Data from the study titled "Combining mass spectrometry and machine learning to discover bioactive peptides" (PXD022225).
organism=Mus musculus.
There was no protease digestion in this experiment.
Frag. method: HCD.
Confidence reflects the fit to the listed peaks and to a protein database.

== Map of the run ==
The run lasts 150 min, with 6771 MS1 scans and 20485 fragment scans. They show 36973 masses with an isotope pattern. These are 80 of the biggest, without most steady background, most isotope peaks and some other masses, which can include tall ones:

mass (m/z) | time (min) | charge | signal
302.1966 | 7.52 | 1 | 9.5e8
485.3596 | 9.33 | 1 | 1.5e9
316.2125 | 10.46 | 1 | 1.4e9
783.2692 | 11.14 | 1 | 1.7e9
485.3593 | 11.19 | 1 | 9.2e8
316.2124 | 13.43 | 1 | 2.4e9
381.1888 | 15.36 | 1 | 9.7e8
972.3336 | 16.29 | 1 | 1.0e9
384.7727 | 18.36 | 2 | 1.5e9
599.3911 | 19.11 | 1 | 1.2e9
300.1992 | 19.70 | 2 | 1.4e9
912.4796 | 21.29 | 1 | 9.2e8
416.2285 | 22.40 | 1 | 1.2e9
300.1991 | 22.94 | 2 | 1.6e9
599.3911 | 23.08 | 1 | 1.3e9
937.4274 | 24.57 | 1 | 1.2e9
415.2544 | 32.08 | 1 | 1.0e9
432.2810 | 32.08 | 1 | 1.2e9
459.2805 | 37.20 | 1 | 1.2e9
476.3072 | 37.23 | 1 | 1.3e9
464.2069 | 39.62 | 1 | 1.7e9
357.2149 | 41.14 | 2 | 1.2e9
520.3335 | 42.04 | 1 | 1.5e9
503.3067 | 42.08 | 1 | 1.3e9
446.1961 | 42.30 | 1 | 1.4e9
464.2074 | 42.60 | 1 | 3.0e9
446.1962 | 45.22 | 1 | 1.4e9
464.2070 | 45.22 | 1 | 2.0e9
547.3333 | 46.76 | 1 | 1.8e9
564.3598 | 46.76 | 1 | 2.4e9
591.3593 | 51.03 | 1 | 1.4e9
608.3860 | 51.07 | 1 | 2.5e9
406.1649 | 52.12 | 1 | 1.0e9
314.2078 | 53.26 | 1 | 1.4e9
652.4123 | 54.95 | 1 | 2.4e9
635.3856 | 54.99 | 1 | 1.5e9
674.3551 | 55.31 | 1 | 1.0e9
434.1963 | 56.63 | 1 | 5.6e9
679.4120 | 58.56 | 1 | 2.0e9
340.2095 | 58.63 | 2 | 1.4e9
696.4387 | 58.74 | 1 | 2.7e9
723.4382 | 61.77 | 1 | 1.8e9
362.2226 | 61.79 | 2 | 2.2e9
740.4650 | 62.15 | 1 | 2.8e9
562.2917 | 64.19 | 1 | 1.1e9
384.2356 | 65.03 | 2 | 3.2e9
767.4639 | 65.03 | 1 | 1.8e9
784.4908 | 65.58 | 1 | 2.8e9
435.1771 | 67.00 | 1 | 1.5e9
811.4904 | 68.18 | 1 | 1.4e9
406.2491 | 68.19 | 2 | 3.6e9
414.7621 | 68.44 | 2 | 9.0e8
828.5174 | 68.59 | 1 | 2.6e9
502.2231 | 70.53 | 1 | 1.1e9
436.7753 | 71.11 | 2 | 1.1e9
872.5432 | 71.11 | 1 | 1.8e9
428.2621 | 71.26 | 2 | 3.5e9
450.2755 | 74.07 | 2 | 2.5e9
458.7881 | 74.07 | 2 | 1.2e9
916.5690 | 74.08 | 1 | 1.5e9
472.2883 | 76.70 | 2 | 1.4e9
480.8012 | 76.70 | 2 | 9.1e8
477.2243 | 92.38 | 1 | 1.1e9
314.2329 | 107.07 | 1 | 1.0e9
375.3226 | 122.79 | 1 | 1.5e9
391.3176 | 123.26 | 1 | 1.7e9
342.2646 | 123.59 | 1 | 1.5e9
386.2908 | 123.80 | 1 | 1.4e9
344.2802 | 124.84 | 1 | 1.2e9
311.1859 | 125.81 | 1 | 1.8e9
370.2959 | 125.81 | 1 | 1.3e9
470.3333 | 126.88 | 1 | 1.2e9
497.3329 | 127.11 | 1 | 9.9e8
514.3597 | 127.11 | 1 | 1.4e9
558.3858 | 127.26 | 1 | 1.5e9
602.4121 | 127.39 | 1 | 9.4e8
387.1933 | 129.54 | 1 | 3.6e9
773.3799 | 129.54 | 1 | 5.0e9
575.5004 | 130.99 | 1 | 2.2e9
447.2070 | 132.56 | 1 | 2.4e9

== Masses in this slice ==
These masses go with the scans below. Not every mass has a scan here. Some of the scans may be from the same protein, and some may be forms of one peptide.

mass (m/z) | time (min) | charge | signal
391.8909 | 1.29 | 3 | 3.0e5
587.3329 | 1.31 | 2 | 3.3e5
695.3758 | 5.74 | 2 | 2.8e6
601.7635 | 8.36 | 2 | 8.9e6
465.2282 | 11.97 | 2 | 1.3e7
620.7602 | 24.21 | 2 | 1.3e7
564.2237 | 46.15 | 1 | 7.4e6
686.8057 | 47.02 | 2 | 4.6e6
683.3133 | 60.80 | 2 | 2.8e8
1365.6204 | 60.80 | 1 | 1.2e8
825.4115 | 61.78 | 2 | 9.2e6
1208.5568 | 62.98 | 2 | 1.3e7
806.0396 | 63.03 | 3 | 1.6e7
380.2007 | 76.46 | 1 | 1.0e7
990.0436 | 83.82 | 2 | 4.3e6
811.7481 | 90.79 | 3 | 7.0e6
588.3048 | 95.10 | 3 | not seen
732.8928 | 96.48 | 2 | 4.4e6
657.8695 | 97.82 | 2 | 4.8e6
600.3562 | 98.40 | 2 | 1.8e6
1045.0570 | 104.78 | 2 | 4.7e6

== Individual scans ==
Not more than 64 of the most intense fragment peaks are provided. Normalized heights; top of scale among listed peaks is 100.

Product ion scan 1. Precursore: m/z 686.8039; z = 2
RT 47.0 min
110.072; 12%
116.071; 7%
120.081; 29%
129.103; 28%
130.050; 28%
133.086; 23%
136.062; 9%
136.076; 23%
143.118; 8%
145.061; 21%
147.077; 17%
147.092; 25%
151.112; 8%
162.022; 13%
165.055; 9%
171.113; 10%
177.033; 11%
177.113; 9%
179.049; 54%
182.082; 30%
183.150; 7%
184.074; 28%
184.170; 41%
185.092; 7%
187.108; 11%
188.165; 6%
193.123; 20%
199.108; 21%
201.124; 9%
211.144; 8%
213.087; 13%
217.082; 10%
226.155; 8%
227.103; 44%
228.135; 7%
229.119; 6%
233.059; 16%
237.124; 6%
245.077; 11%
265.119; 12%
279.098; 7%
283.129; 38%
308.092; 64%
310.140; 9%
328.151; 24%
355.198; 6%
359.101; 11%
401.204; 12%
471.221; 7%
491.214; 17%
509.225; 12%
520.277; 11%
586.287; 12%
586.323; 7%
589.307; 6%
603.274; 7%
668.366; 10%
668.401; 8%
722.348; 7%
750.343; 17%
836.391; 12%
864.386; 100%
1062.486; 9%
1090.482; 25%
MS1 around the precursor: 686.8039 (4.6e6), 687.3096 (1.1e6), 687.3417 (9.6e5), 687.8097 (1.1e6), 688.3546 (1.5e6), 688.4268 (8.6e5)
Marked peaks:
- 120.08: immonium F
- 130.05: b1
- 136.08: immonium Y
- 182.08: y1
- 213.09: b2-18
- 265.12: y2-18
- 283.13: y2
- 310.14: int(PET-18)
- 328.15: int(PET)
- 491.21: y4-18
- 509.23: y4
- 603.27: b5
- 722.35: a6
- 750.34: b6
- 836.39: a7
- 864.39: b7
- 1062.49: a9
- 1090.48: b9
Hits:
  [Acetyl]-STRESFNPETY | very strong, 99%
Source protein: Selenide, water dikinase 1 (Sephs1, Q8BH69)

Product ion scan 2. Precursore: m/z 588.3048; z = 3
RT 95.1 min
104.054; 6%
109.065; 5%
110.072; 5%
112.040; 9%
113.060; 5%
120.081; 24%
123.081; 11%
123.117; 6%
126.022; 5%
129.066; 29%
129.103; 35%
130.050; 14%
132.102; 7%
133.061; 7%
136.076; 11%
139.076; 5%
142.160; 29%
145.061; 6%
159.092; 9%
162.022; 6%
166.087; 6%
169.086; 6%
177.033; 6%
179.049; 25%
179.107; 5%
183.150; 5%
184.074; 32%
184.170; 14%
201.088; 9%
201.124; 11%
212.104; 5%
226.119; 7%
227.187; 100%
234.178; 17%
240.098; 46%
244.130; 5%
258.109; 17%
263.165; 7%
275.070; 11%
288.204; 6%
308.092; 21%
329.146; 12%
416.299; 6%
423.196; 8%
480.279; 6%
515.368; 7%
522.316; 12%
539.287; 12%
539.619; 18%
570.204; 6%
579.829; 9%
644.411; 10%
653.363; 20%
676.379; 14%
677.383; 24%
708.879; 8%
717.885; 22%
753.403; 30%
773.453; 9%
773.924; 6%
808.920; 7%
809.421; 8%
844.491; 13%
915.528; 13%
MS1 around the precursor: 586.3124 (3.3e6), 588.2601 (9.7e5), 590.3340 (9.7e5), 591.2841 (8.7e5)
Marked peaks:
- 120.08: immonium F
- 130.05: b1
- 132.10: y1
- 240.10: b2-18
- 258.11: b2
- 288.20: y2
- 329.15: b3
- 416.30: y3
- 515.37: y4
- 522.32: y9^2+
- 579.83: y10^2+
- 644.41: y5
- 653.36: y11^2+
- 708.88: y12-18^2+
- 717.89: y12^2+
- 753.40: y13^2+
- 773.45: y6
- 808.92: y14-17^2+
- 809.42: y14-17^2+ 13C
- 844.49: y7
- 915.53: y8
Hits:
  [Acetyl]-SQAEFDKAAEEVKRL | very strong, 99%
Source protein: Acyl-CoA-binding protein (Dbi, P31786)

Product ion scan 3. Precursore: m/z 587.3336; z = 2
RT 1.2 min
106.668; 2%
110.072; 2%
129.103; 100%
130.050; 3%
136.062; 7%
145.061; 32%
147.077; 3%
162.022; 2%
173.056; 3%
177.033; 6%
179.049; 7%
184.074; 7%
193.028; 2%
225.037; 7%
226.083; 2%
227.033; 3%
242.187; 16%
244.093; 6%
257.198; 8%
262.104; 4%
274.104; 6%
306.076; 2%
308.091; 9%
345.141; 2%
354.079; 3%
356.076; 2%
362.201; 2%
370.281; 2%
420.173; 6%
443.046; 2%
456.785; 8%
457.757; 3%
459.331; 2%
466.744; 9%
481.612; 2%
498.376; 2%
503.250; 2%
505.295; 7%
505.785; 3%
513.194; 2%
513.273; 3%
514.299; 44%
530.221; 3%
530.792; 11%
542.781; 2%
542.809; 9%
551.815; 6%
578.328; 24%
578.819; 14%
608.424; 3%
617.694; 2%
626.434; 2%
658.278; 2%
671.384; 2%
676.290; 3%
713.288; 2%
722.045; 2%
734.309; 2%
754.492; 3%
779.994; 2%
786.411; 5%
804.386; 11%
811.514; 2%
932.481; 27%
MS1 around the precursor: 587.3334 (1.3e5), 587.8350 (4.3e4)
Marked peaks:
- 145.06: int(DG-28)
- 147.08: y2
- 173.06: int(DG)
- 242.19: b2
- 244.09: y3-18
- 257.20: int(KK)
- 262.10: y3
- 274.10: int(GTD)
- 345.14: y4-18
- 370.28: b3
- 420.17: y5
- 456.79: b8^2+
- 466.74: y9^2+
- 498.38: b4
- 505.30: b9-18^2+
- 505.79: b9-17^2+
- 514.30: b9^2+
- 530.22: y6-18
- 530.79: y10^2+
- 542.81: b10^2+
- 578.33: p-18^2+
- 578.82: p-17^2+
- 608.42: b5-18
- 626.43: b5
- 658.28: y7-18
- 676.29: y7
- 754.49: b6
- 804.39: y8
- 811.51: b7
- 932.48: y9
Hits:
  LKKKQQGTDGA | very strong, 99%
Source protein: Osteoclast-stimulating factor 1 (Ostf1, Q62422)

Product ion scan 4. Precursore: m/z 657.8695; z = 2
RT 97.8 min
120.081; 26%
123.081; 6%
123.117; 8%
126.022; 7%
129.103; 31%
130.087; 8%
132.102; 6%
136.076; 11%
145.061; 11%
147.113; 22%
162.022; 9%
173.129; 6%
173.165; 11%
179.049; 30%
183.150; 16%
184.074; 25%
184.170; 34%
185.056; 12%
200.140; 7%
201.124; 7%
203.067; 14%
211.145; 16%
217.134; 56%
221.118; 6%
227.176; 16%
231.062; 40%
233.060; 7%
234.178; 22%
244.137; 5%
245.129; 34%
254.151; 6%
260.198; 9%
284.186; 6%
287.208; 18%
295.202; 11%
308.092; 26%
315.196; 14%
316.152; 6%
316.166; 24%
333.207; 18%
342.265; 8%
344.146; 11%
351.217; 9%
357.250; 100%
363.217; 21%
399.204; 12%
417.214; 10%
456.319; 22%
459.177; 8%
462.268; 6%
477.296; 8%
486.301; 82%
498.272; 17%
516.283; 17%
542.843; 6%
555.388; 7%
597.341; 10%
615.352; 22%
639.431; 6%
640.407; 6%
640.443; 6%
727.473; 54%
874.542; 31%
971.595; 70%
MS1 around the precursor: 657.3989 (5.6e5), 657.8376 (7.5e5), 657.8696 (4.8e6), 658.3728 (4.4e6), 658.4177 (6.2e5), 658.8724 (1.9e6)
Marked peaks:
- 120.08: immonium F
- 129.10: y1-18
- 130.09: y1-17
- 147.11: y1
- 173.13: int(TV-28)
- 183.15: int(LP-28)
- 201.12: int(TV)
- 203.07: a2
- 211.15: int(LP)
- 217.13: int(PF-28)
- 231.06: b2
- 245.13: int(PF)
- 260.20: y2
- 316.15: a3
- 316.17: int(PFA)
- 344.15: b3
- 357.25: y3
- 417.21: int(PFAT)
- 456.32: y4
- 477.30: y9-18^2+
- 486.30: y9^2+
- 516.28: int(PFATV)
- 542.84: y10^2+
- 555.39: y5
- 615.35: int(PFATVV)
- 727.47: y7
- 874.54: y8
- 971.60: y9
Hits:
  DDLPFATVVPLK | very strong, 99%
Source protein: Beta-2-glycoprotein 1 (Apoh, Q01339)

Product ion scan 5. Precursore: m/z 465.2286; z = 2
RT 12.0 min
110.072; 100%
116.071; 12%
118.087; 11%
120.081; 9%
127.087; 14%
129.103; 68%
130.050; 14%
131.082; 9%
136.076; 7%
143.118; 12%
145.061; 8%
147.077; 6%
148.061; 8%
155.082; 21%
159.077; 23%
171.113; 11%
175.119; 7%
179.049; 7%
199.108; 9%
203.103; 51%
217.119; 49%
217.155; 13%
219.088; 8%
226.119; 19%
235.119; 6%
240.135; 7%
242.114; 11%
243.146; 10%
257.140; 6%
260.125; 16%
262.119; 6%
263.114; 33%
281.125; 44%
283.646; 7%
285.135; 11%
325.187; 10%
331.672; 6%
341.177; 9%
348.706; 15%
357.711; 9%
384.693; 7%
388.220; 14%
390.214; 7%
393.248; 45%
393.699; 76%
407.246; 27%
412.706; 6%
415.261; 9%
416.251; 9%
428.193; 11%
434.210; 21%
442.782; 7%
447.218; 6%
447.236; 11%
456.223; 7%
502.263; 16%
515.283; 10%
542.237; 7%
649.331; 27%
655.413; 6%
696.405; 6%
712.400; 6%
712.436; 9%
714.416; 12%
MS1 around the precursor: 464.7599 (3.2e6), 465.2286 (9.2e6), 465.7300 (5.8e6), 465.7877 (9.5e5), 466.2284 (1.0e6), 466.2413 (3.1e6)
Marked peaks:
- 110.07: immonium H
- 116.07: a1
- 120.08: immonium F
- 127.09: int(GP-28)
- 155.08: int(GP)
- 203.10: y2
- 242.11: y3-18
- 243.15: int(NK)
- 257.14: int(HF-28)
- 260.13: y3
- 262.12: int(FN)
- 263.11: b2-18
- 281.13: b2
- 285.14: int(HF)
- 384.69: y7-18^2+
- 388.22: y4
- 390.21: int(FNK)
- 393.70: y7^2+
- 412.71: b7^2+
- 428.19: b3
- 447.24: int(FNKG)
- 456.22: p-18^2+
- 502.26: y5
- 542.24: b4
- 649.33: y6
Hits:
  [Acetyl]-THFNKGPS | very strong, 99%
Source protein: Calponin-3 (Cnn3, Q9DAW9)

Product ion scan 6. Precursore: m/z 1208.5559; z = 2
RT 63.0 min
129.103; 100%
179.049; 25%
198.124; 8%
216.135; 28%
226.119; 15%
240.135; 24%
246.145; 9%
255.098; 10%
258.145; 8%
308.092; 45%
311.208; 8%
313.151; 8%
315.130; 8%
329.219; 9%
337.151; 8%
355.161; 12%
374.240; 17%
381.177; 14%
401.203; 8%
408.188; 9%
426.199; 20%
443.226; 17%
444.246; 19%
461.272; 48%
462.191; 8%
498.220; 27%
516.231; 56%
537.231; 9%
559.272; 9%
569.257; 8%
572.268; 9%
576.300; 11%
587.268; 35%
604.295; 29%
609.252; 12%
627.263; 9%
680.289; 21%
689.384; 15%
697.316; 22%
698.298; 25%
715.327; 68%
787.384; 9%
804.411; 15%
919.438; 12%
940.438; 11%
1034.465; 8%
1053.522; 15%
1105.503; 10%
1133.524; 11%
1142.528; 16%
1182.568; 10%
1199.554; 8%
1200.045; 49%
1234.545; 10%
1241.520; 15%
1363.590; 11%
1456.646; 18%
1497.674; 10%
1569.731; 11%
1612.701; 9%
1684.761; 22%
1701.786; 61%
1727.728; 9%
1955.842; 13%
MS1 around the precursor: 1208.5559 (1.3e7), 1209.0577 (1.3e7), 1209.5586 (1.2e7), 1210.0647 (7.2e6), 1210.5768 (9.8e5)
Marked peaks:
- 198.12: int(QP-28)
- 216.14: int(SK)
- 226.12: int(QP)
- 240.14: int(EK-18)
- 246.15: y2
- 255.10: b2-18
- 258.15: int(EK)
- 311.21: int(SKL-18)
- 315.13: int(DAQ)
- 329.22: int(SKL)
- 374.24: y3
- 401.20: b3
- 443.23: int(KDAQ)
- 444.25: y4-17
- 461.27: y4
- 498.22: b4-18
- 516.23: b4
- 559.27: y5-17
- 569.26: b5-18
- 576.30: y5
- 587.27: b5
- 689.38: y6
- 697.32: b6-18
- 698.30: b6-17
- 715.33: b6
- 787.38: y7-17
- 804.41: y7
- 919.44: y8
- 940.44: b8
- 1034.47: y9
- 1053.52: b9
- 1105.50: y10
- 1133.52: b20-18^2+
- 1142.53: b20^2+
- 1182.57: b10
- 1199.55: p-18^2+
- 1200.05: p-17^2+
- 1234.55: y11
- 1363.59: y12
- 1497.67: b13
- 1612.70: b14
- 1684.76: y15-17
- 1701.79: y15
- 1727.73: b15
- 1955.84: b17
Hits:
  [Acetyl]-TEKDAQPQLEEADDDLDSKLN | very strong, 99%
Source protein: Rho GDP-dissociation inhibitor 2 (Arhgdib, Q61599)

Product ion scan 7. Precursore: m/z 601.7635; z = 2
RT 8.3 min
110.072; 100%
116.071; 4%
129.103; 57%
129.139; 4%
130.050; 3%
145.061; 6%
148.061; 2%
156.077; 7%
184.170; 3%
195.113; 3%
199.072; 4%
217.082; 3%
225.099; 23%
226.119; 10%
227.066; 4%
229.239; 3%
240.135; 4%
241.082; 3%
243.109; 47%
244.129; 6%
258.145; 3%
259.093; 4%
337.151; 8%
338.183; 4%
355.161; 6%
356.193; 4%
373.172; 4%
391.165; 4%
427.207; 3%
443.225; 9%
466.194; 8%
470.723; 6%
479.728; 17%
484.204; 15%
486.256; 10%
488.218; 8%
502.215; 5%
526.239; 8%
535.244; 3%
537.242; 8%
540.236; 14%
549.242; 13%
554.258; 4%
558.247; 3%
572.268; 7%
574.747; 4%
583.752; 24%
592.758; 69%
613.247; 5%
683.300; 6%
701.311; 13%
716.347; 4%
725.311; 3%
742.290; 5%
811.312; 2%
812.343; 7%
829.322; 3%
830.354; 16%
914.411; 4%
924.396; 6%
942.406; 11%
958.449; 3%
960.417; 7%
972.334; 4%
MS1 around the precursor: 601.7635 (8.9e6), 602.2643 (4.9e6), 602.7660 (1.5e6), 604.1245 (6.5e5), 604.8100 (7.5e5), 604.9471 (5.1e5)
Marked peaks:
- 110.07: immonium H
- 217.08: a2
- 225.10: y2-18
- 227.07: b2-18
- 240.14: int(KE-18)
- 241.08: int(EE-18)
- 243.11: y2
- 244.13: int(DK)
- 258.15: int(KE)
- 259.09: int(EE)
- 338.18: y3-18
- 355.16: b3-18
- 356.19: y3
- 373.17: b3
- 443.23: y4
- 470.72: y8-18^2+
- 479.73: y8^2+
- 484.20: b4-18
- 502.22: b4
- 537.24: y9^2+
- 540.24: b9-18^2+
- 549.24: b9^2+
- 554.26: y5-18
- 572.27: y5
- 592.76: p-18^2+
- 613.25: b5-18
- 683.30: y6-18
- 701.31: y6
- 742.29: b6-18
- 812.34: y7-18
- 829.32: b7-18
- 830.35: y7
- 942.41: b8-18
- 958.45: y8
- 960.42: b8
Hits:
  EDKEEESLHS | very strong, 99%
Source protein: Heat shock protein 75 kDa, mitochondrial (Trap1, Q9CQN1)

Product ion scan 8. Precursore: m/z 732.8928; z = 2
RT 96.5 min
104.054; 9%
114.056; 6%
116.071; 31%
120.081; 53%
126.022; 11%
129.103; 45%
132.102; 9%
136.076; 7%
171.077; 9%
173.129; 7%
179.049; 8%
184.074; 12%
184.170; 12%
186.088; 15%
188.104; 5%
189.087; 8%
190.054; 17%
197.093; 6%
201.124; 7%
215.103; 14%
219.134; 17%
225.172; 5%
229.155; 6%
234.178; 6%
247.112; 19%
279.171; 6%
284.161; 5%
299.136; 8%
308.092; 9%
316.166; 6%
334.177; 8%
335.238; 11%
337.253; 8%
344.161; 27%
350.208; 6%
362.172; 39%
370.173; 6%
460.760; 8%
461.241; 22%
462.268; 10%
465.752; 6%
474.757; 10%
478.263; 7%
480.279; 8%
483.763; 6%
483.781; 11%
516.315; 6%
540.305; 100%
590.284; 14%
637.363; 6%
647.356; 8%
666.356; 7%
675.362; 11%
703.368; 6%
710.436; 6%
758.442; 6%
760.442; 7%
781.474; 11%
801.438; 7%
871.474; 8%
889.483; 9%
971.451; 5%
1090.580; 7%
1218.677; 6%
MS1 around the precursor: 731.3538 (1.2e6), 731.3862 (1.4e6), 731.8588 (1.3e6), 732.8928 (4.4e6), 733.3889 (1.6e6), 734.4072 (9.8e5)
Marked peaks:
- 104.05: immonium M
- 114.06: b1
- 116.07: y1
- 120.08: immonium F
- 197.09: b2-18
- 215.10: b2
- 247.11: y2
- 334.18: a3
- 344.16: b3-18
- 362.17: b3
- 461.24: b4
- 590.28: b5
- 666.36: b12-18^2+
- 675.36: b12^2+
- 703.37: b6
- 1090.58: b10
- 1218.68: b11
Hits:
  [Acetyl]-ATFVELSTKAKMP | very strong, 99%
Source protein: Aldo-keto reductase family 1 member B7 (Akr1b7, P21300) (or a close relative)

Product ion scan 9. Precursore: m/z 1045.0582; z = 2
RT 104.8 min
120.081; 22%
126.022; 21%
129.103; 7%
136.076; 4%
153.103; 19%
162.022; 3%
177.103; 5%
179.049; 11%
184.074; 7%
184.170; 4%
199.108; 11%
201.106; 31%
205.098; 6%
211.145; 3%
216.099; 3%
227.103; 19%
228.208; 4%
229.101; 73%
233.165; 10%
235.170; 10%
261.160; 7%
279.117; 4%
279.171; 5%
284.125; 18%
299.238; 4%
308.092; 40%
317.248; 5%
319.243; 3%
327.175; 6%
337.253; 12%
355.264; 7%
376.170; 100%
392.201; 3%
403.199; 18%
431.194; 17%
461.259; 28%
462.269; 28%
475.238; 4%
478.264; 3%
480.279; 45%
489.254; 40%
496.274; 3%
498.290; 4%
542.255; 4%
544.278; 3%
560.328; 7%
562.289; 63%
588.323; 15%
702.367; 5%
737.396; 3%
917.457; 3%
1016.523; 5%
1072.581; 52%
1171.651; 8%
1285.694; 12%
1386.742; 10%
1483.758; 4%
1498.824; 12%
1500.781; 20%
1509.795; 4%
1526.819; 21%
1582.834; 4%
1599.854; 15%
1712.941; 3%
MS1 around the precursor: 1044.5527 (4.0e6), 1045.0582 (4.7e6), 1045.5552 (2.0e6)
Marked peaks: no assignments
Hits: not identified

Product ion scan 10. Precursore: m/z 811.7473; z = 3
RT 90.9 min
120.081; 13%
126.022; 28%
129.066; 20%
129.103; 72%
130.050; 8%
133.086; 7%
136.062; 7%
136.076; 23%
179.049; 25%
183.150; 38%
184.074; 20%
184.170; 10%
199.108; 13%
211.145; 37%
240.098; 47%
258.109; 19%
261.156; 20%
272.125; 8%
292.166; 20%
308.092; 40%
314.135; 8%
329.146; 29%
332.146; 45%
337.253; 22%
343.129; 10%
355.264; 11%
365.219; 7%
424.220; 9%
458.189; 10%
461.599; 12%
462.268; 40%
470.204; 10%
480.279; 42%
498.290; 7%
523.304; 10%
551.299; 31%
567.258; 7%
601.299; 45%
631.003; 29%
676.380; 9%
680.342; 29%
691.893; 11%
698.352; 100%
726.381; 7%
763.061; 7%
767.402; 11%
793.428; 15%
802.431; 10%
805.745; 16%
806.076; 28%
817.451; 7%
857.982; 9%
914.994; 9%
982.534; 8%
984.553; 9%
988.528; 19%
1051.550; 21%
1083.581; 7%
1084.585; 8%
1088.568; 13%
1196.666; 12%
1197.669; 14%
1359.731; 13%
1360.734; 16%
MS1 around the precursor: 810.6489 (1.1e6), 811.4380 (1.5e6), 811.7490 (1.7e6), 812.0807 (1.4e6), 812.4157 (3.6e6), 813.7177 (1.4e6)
Compared with scan 2, the neutral mass is about 670.33 Da heavier. The peaks in common include scan 2's b1, b2 and b3. Shifted by that mass, divided by the ion's charge: scan 2's y1 to 802.43 (y7 here), y10^2+ to 914.99 (y16^2+ here), y11^2+ to 988.53 (y17^2+ here), y13^2+ to 1088.57 (y19^2+ here).
Marked peaks:
- 120.08: immonium F
- 130.05: b1
- 240.10: b2-18
- 258.11: b2
- 272.13: int(AAE)
- 314.14: y3-18
- 329.15: b3
- 332.15: y3
- 458.19: b4
- 793.43: y14^2+
- 802.43: y7
- 805.75: p-18^3+
- 806.08: p-17^3+
- 914.99: y16^2+
- 988.53: y17^2+
- 1051.55: b18^2+
- 1088.57: y19^2+
Hits:
  [Acetyl]-SQAEFDKAAEEVKRLKTQPTD | strong, 90%
Source protein: Acyl-CoA-binding protein (Dbi, P31786)

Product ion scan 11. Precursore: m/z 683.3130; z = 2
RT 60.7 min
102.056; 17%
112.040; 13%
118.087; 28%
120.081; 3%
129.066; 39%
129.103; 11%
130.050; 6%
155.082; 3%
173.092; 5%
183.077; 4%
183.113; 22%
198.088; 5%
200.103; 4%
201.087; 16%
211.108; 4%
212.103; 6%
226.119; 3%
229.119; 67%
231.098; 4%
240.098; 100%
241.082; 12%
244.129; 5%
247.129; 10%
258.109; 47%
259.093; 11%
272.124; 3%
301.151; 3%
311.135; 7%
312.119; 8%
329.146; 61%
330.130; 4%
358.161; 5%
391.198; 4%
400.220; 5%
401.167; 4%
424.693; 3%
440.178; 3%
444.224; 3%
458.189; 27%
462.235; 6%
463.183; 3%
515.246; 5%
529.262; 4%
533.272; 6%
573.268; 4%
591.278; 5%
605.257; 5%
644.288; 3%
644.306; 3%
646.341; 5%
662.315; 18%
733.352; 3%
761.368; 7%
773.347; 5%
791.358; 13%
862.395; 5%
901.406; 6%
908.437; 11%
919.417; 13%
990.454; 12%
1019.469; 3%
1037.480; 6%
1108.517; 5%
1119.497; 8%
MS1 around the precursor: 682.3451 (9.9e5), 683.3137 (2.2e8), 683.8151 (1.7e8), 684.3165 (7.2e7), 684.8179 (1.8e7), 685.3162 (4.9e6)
Against scan 2, the neutral mass is about 397.28 Da lighter. The peaks in common include that scan's b1, b2 and b3. Shifted by that mass: that scan's y4 to 118.09 (y1 here), y5 to 247.13 (y2 here).
Marked peaks:
- 102.06: a1
- 118.09: y1
- 120.08: immonium F
- 130.05: b1
- 173.09: int(AE-28)
- 183.08: int(AE-18)
- 200.10: int(QA)
- 201.09: int(AE)
- 229.12: y2-18
- 231.10: int(EE-28)
- 240.10: b2-18
- 241.08: b2-17
- 244.13: int(DK)
- 247.13: y2
- 258.11: b2
- 259.09: int(EE)
- 272.12: int(AAE)
- 301.15: a3
- 311.14: b3-18
- 312.12: b3-17
- 329.15: b3
- 330.13: int(AEE)
- 358.16: y3-18
- 391.20: int(FDK)
- 400.22: int(KAAE)
- 401.17: int(AAEE)
- 424.69: b7^2+
- 440.18: b4-18
- 458.19: b4
- 462.24: int(FDKA)
- 463.18: int(AEFD)
- 605.26: b5
- 646.34: y6
- 761.37: y7
- 901.41: b8-18
- 908.44: y8
- 919.42: b8
- 990.45: b9
- 1019.47: y9-18
- 1037.48: y9
- 1108.52: y10
- 1119.50: b10
Hits:
  [Acetyl]-SQAEFDKAAEEV | very strong, 99%
Source protein: Acyl-CoA-binding protein (Dbi, P31786)

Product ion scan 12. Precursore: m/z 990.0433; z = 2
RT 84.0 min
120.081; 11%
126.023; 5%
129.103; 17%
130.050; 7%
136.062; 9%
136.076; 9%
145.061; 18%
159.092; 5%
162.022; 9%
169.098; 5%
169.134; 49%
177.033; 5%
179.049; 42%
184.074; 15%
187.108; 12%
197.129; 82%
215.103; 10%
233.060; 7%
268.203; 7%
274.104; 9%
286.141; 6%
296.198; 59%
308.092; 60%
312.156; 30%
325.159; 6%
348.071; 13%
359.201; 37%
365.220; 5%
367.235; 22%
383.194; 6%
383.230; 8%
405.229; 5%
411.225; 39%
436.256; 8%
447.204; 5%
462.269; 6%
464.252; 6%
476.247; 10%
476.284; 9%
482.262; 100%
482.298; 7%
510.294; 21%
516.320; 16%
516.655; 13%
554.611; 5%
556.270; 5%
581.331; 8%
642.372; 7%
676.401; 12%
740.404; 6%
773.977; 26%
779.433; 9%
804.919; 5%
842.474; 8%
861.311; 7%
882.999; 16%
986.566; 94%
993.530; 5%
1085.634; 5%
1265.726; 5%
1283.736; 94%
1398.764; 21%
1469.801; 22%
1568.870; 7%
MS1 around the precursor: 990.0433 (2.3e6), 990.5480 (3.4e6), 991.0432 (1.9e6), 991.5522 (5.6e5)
Marked peaks:
- 187.11: a2
- 215.10: b2
- 286.14: int(VAD)
- 296.20: int(VPV)
- 312.16: b3
- 367.24: int(PVVA)
- 383.19: int(VADP)
- 383.23: a4
- 411.23: b4
- 476.28: y4
- 482.26: int(PVVAD)
- 482.30: a5
- 510.29: b5
- 581.33: b6
- 642.37: y12^2+
- 676.40: y6
- 883.00: y17^2+
- 986.57: y9
- 993.53: b10
- 1085.63: y10
- 1265.73: y12-18
- 1283.74: y12
- 1398.76: y13
- 1469.80: y14
- 1568.87: y15
Hits:
  DVPVVADPTVPNVTVTRLS | very strong, 99%
Source protein: Rho GDP-dissociation inhibitor 2 (Arhgdib, Q61599)

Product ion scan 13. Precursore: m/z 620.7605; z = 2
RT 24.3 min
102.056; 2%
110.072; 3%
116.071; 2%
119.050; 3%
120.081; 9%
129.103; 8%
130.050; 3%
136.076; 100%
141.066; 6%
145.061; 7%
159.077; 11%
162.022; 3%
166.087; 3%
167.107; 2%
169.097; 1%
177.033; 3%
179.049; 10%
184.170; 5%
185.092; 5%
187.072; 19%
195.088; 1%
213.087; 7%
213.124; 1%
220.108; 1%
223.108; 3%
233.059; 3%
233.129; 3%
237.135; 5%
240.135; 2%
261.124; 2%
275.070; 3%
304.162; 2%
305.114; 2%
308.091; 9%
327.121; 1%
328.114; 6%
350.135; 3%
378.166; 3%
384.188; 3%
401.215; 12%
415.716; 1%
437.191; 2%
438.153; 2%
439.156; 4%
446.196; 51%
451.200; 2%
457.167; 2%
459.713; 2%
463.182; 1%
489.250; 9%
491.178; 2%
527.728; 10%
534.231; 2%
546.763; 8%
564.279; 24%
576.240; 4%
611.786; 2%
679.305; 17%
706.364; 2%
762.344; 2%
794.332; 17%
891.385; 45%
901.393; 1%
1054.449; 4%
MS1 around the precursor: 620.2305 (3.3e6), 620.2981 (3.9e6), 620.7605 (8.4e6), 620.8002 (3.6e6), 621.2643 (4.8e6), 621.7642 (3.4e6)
Marked peaks:
- 102.06: immonium E
- 130.05: y1-18
- 136.08: immonium Y
- 159.08: a2
- 185.09: int(PD-28)
- 187.07: b2
- 213.09: int(PD)
- 233.13: int(YP-28)
- 261.12: int(YP)
- 304.16: y2
- 328.11: int(PDD)
- 350.14: b3
- 384.19: y3-17
- 401.22: y3
- 437.19: y7-18^2+
- 446.20: y7^2+
- 491.18: int(YPDD)
- 527.73: y8^2+
- 564.28: y4
- 679.31: y5
- 794.33: y6
- 891.39: y7
- 1054.45: y8
Hits:
  GEYPDDYPRE | very strong, 99%
Source protein: Calponin-3 (Cnn3, Q9DAW9)

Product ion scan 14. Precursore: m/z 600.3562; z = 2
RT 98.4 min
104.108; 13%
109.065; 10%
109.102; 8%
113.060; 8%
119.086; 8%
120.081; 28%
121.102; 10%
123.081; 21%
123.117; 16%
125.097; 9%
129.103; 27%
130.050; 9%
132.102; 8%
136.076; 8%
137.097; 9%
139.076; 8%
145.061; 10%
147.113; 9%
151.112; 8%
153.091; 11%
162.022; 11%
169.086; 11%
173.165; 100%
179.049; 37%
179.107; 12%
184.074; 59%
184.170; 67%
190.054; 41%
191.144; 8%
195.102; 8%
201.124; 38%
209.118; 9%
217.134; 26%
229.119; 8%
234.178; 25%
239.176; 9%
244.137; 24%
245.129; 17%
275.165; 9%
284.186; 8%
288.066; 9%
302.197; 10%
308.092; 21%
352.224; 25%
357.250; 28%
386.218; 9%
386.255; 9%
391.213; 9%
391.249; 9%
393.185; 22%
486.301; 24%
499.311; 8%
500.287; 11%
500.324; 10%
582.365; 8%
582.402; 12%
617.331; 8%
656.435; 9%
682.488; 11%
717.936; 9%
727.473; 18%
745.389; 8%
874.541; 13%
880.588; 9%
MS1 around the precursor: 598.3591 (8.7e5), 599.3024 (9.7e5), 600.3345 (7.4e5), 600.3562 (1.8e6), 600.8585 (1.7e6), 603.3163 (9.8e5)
Relative to scan 4, this peptide measures about 115.03 Da lighter. Recurring here: that scan's y1, y3, y7, y8 and y9^2+. Shifted by that mass: scan 4's b3 to 229.12 (b2 here).
Marked peaks:
- 120.08: immonium F
- 129.10: y1-18
- 147.11: y1
- 201.12: a2
- 229.12: b2
- 357.25: y3
- 486.30: y9^2+
- 656.44: y6
- 727.47: y7
- 874.54: y8
Hits:
  DLPFATVVPLK | very strong, 99%
Source protein: Beta-2-glycoprotein 1 (Apoh, Q01339)

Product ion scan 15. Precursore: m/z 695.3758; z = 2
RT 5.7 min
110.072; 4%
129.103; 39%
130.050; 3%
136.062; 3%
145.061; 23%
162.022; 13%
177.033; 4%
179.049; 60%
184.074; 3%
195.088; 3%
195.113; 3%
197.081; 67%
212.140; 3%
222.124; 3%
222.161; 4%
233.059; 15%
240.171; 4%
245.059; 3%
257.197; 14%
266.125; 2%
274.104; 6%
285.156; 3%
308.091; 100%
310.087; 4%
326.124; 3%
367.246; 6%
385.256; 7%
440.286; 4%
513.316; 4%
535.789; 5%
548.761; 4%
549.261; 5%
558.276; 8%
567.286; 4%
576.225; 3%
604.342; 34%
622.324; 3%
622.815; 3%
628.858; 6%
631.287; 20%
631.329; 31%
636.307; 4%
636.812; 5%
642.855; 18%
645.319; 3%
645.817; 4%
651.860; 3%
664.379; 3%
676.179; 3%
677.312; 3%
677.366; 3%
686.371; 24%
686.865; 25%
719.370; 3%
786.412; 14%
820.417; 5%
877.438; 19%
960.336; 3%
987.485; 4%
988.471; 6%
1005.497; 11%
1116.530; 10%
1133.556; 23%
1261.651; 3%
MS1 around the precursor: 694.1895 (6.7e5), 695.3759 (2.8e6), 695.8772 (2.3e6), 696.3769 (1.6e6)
Marked peaks:
- 240.17: b2-17
- 257.20: b2
- 274.10: int(GTD)
- 367.25: b3-18
- 385.26: b3
- 513.32: b4
- 535.79: b10^2+
- 558.28: y11-18^2+
- 567.29: y11^2+
- 604.34: y6
- 622.32: y12-18^2+
- 622.82: y12-17^2+
- 631.33: y12^2+
- 642.86: b12^2+
- 686.37: p-18^2+
- 686.87: p-17^2+
- 719.37: y7
- 786.41: b7
- 820.42: y8
- 877.44: y9
- 987.49: y10-18
- 988.47: y10-17
- 1005.50: y10
- 1116.53: y11-17
- 1133.56: y11
- 1261.65: y12
Hits:
  KKQQGTDGARTLS | very strong, 99%
Source protein: Osteoclast-stimulating factor 1 (Ostf1, Q62422)

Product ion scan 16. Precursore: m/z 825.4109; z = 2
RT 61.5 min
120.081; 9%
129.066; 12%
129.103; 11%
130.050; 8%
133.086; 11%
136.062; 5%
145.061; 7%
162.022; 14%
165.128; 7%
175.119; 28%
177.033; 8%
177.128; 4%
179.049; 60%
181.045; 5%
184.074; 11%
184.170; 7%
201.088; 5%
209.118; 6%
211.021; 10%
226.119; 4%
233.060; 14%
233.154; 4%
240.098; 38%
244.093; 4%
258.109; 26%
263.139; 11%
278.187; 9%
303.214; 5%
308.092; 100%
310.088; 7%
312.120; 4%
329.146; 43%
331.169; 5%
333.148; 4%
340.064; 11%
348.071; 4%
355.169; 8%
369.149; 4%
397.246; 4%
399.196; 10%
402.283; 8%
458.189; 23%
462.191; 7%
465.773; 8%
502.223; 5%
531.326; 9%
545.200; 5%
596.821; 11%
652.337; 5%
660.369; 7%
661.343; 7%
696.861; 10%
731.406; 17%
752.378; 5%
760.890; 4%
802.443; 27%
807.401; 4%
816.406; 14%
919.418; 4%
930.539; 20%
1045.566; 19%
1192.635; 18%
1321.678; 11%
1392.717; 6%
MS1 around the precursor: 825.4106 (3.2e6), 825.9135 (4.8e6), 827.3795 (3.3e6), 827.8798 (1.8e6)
Against scan 2, this peptide measures about 113.09 Da lighter. The peaks in common include scan 2's b1, b2 and b3. Shifted by that mass: scan 2's y2 to 175.12 (y1 here), y3 to 303.21 (y2 here), y4 to 402.28 (y3 here), y5 to 531.33 (y4 here), y6 to 660.37 (y5 here).
Marked peaks:
- 120.08: immonium F
- 130.05: b1
- 175.12: y1
- 201.09: int(AE)
- 240.10: b2-18
- 258.11: b2
- 303.21: y2
- 312.12: b3-17
- 329.15: b3
- 402.28: y3
- 458.19: b4
- 465.77: y8^2+
- 531.33: y4
- 596.82: y10^2+
- 652.34: y11-18^2+
- 660.37: y5
- 661.34: y11^2+
- 696.86: y12^2+
- 731.41: y6
- 752.38: y13-17^2+
- 760.89: y13^2+
- 802.44: y7
- 816.41: p-18^2+
- 919.42: b8
- 930.54: y8
- 1045.57: y9
- 1192.64: y10
- 1321.68: y11
- 1392.72: y12
Hits:
  [Acetyl]-SQAEFDKAAEEVKR | very strong, 99%
Source protein: Acyl-CoA-binding protein (Dbi, P31786)

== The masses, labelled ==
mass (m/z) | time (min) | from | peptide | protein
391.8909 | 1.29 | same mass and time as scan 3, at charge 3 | LKKKQQGTDGA | Ostf1
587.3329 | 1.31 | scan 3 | LKKKQQGTDGA | Ostf1
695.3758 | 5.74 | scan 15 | KKQQGTDGARTLS | Ostf1
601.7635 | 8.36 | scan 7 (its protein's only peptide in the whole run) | EDKEEESLHS | Trap1 (rests on one peptide)
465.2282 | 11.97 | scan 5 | [Acetyl]-THFNKGPS | Cnn3
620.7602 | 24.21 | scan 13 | GEYPDDYPRE | Cnn3
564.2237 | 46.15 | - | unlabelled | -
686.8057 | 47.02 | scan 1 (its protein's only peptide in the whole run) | [Acetyl]-STRESFNPETY | Sephs1 (rests on one peptide)
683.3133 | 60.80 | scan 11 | [Acetyl]-SQAEFDKAAEEV | Dbi
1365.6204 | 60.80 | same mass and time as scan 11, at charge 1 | [Acetyl]-SQAEFDKAAEEV | Dbi
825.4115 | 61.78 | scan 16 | [Acetyl]-SQAEFDKAAEEVKR | Dbi
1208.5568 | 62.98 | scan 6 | [Acetyl]-TEKDAQPQLEEADDDLDSKLN | Arhgdib
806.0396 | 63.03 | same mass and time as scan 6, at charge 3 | [Acetyl]-TEKDAQPQLEEADDDLDSKLN | Arhgdib
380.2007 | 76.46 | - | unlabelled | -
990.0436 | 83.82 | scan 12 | DVPVVADPTVPNVTVTRLS | Arhgdib
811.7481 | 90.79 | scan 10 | [Acetyl]-SQAEFDKAAEEVKRLKTQPTD | Dbi
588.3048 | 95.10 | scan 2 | [Acetyl]-SQAEFDKAAEEVKRL | Dbi
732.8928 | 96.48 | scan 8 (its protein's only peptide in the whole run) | [Acetyl]-ATFVELSTKAKMP | Akr1b7 (or a close relative) (rests on one peptide)
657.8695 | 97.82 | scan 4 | DDLPFATVVPLK | Apoh
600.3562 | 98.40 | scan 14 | DLPFATVVPLK | Apoh
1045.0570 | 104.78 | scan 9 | unlabelled | -

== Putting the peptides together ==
- Scans 2, 10, 11 and 16: 4 peptides of Acyl-CoA-binding protein (Dbi, P31786). These scans cover residues 2-22 of its 87 residues.
- Scans 3 and 15: 2 peptides of Osteoclast-stimulating factor 1 (Ostf1, Q62422). These scans cover residues 189-203 of its 215 residues.
- Scans 4 and 14: 2 peptides of Beta-2-glycoprotein 1 (Apoh, Q01339). These scans cover residues 27-38 of its 345 residues.
- Scans 5 and 13: 2 peptides of Calponin-3 (Cnn3, Q9DAW9). These scans cover residues 2-9 and 310-319 of its 330 residues.
- Scans 6 and 12: 2 peptides of Rho GDP-dissociation inhibitor 2 (Arhgdib, Q61599). These scans cover residues 2-22 and 54-72 of its 200 residues.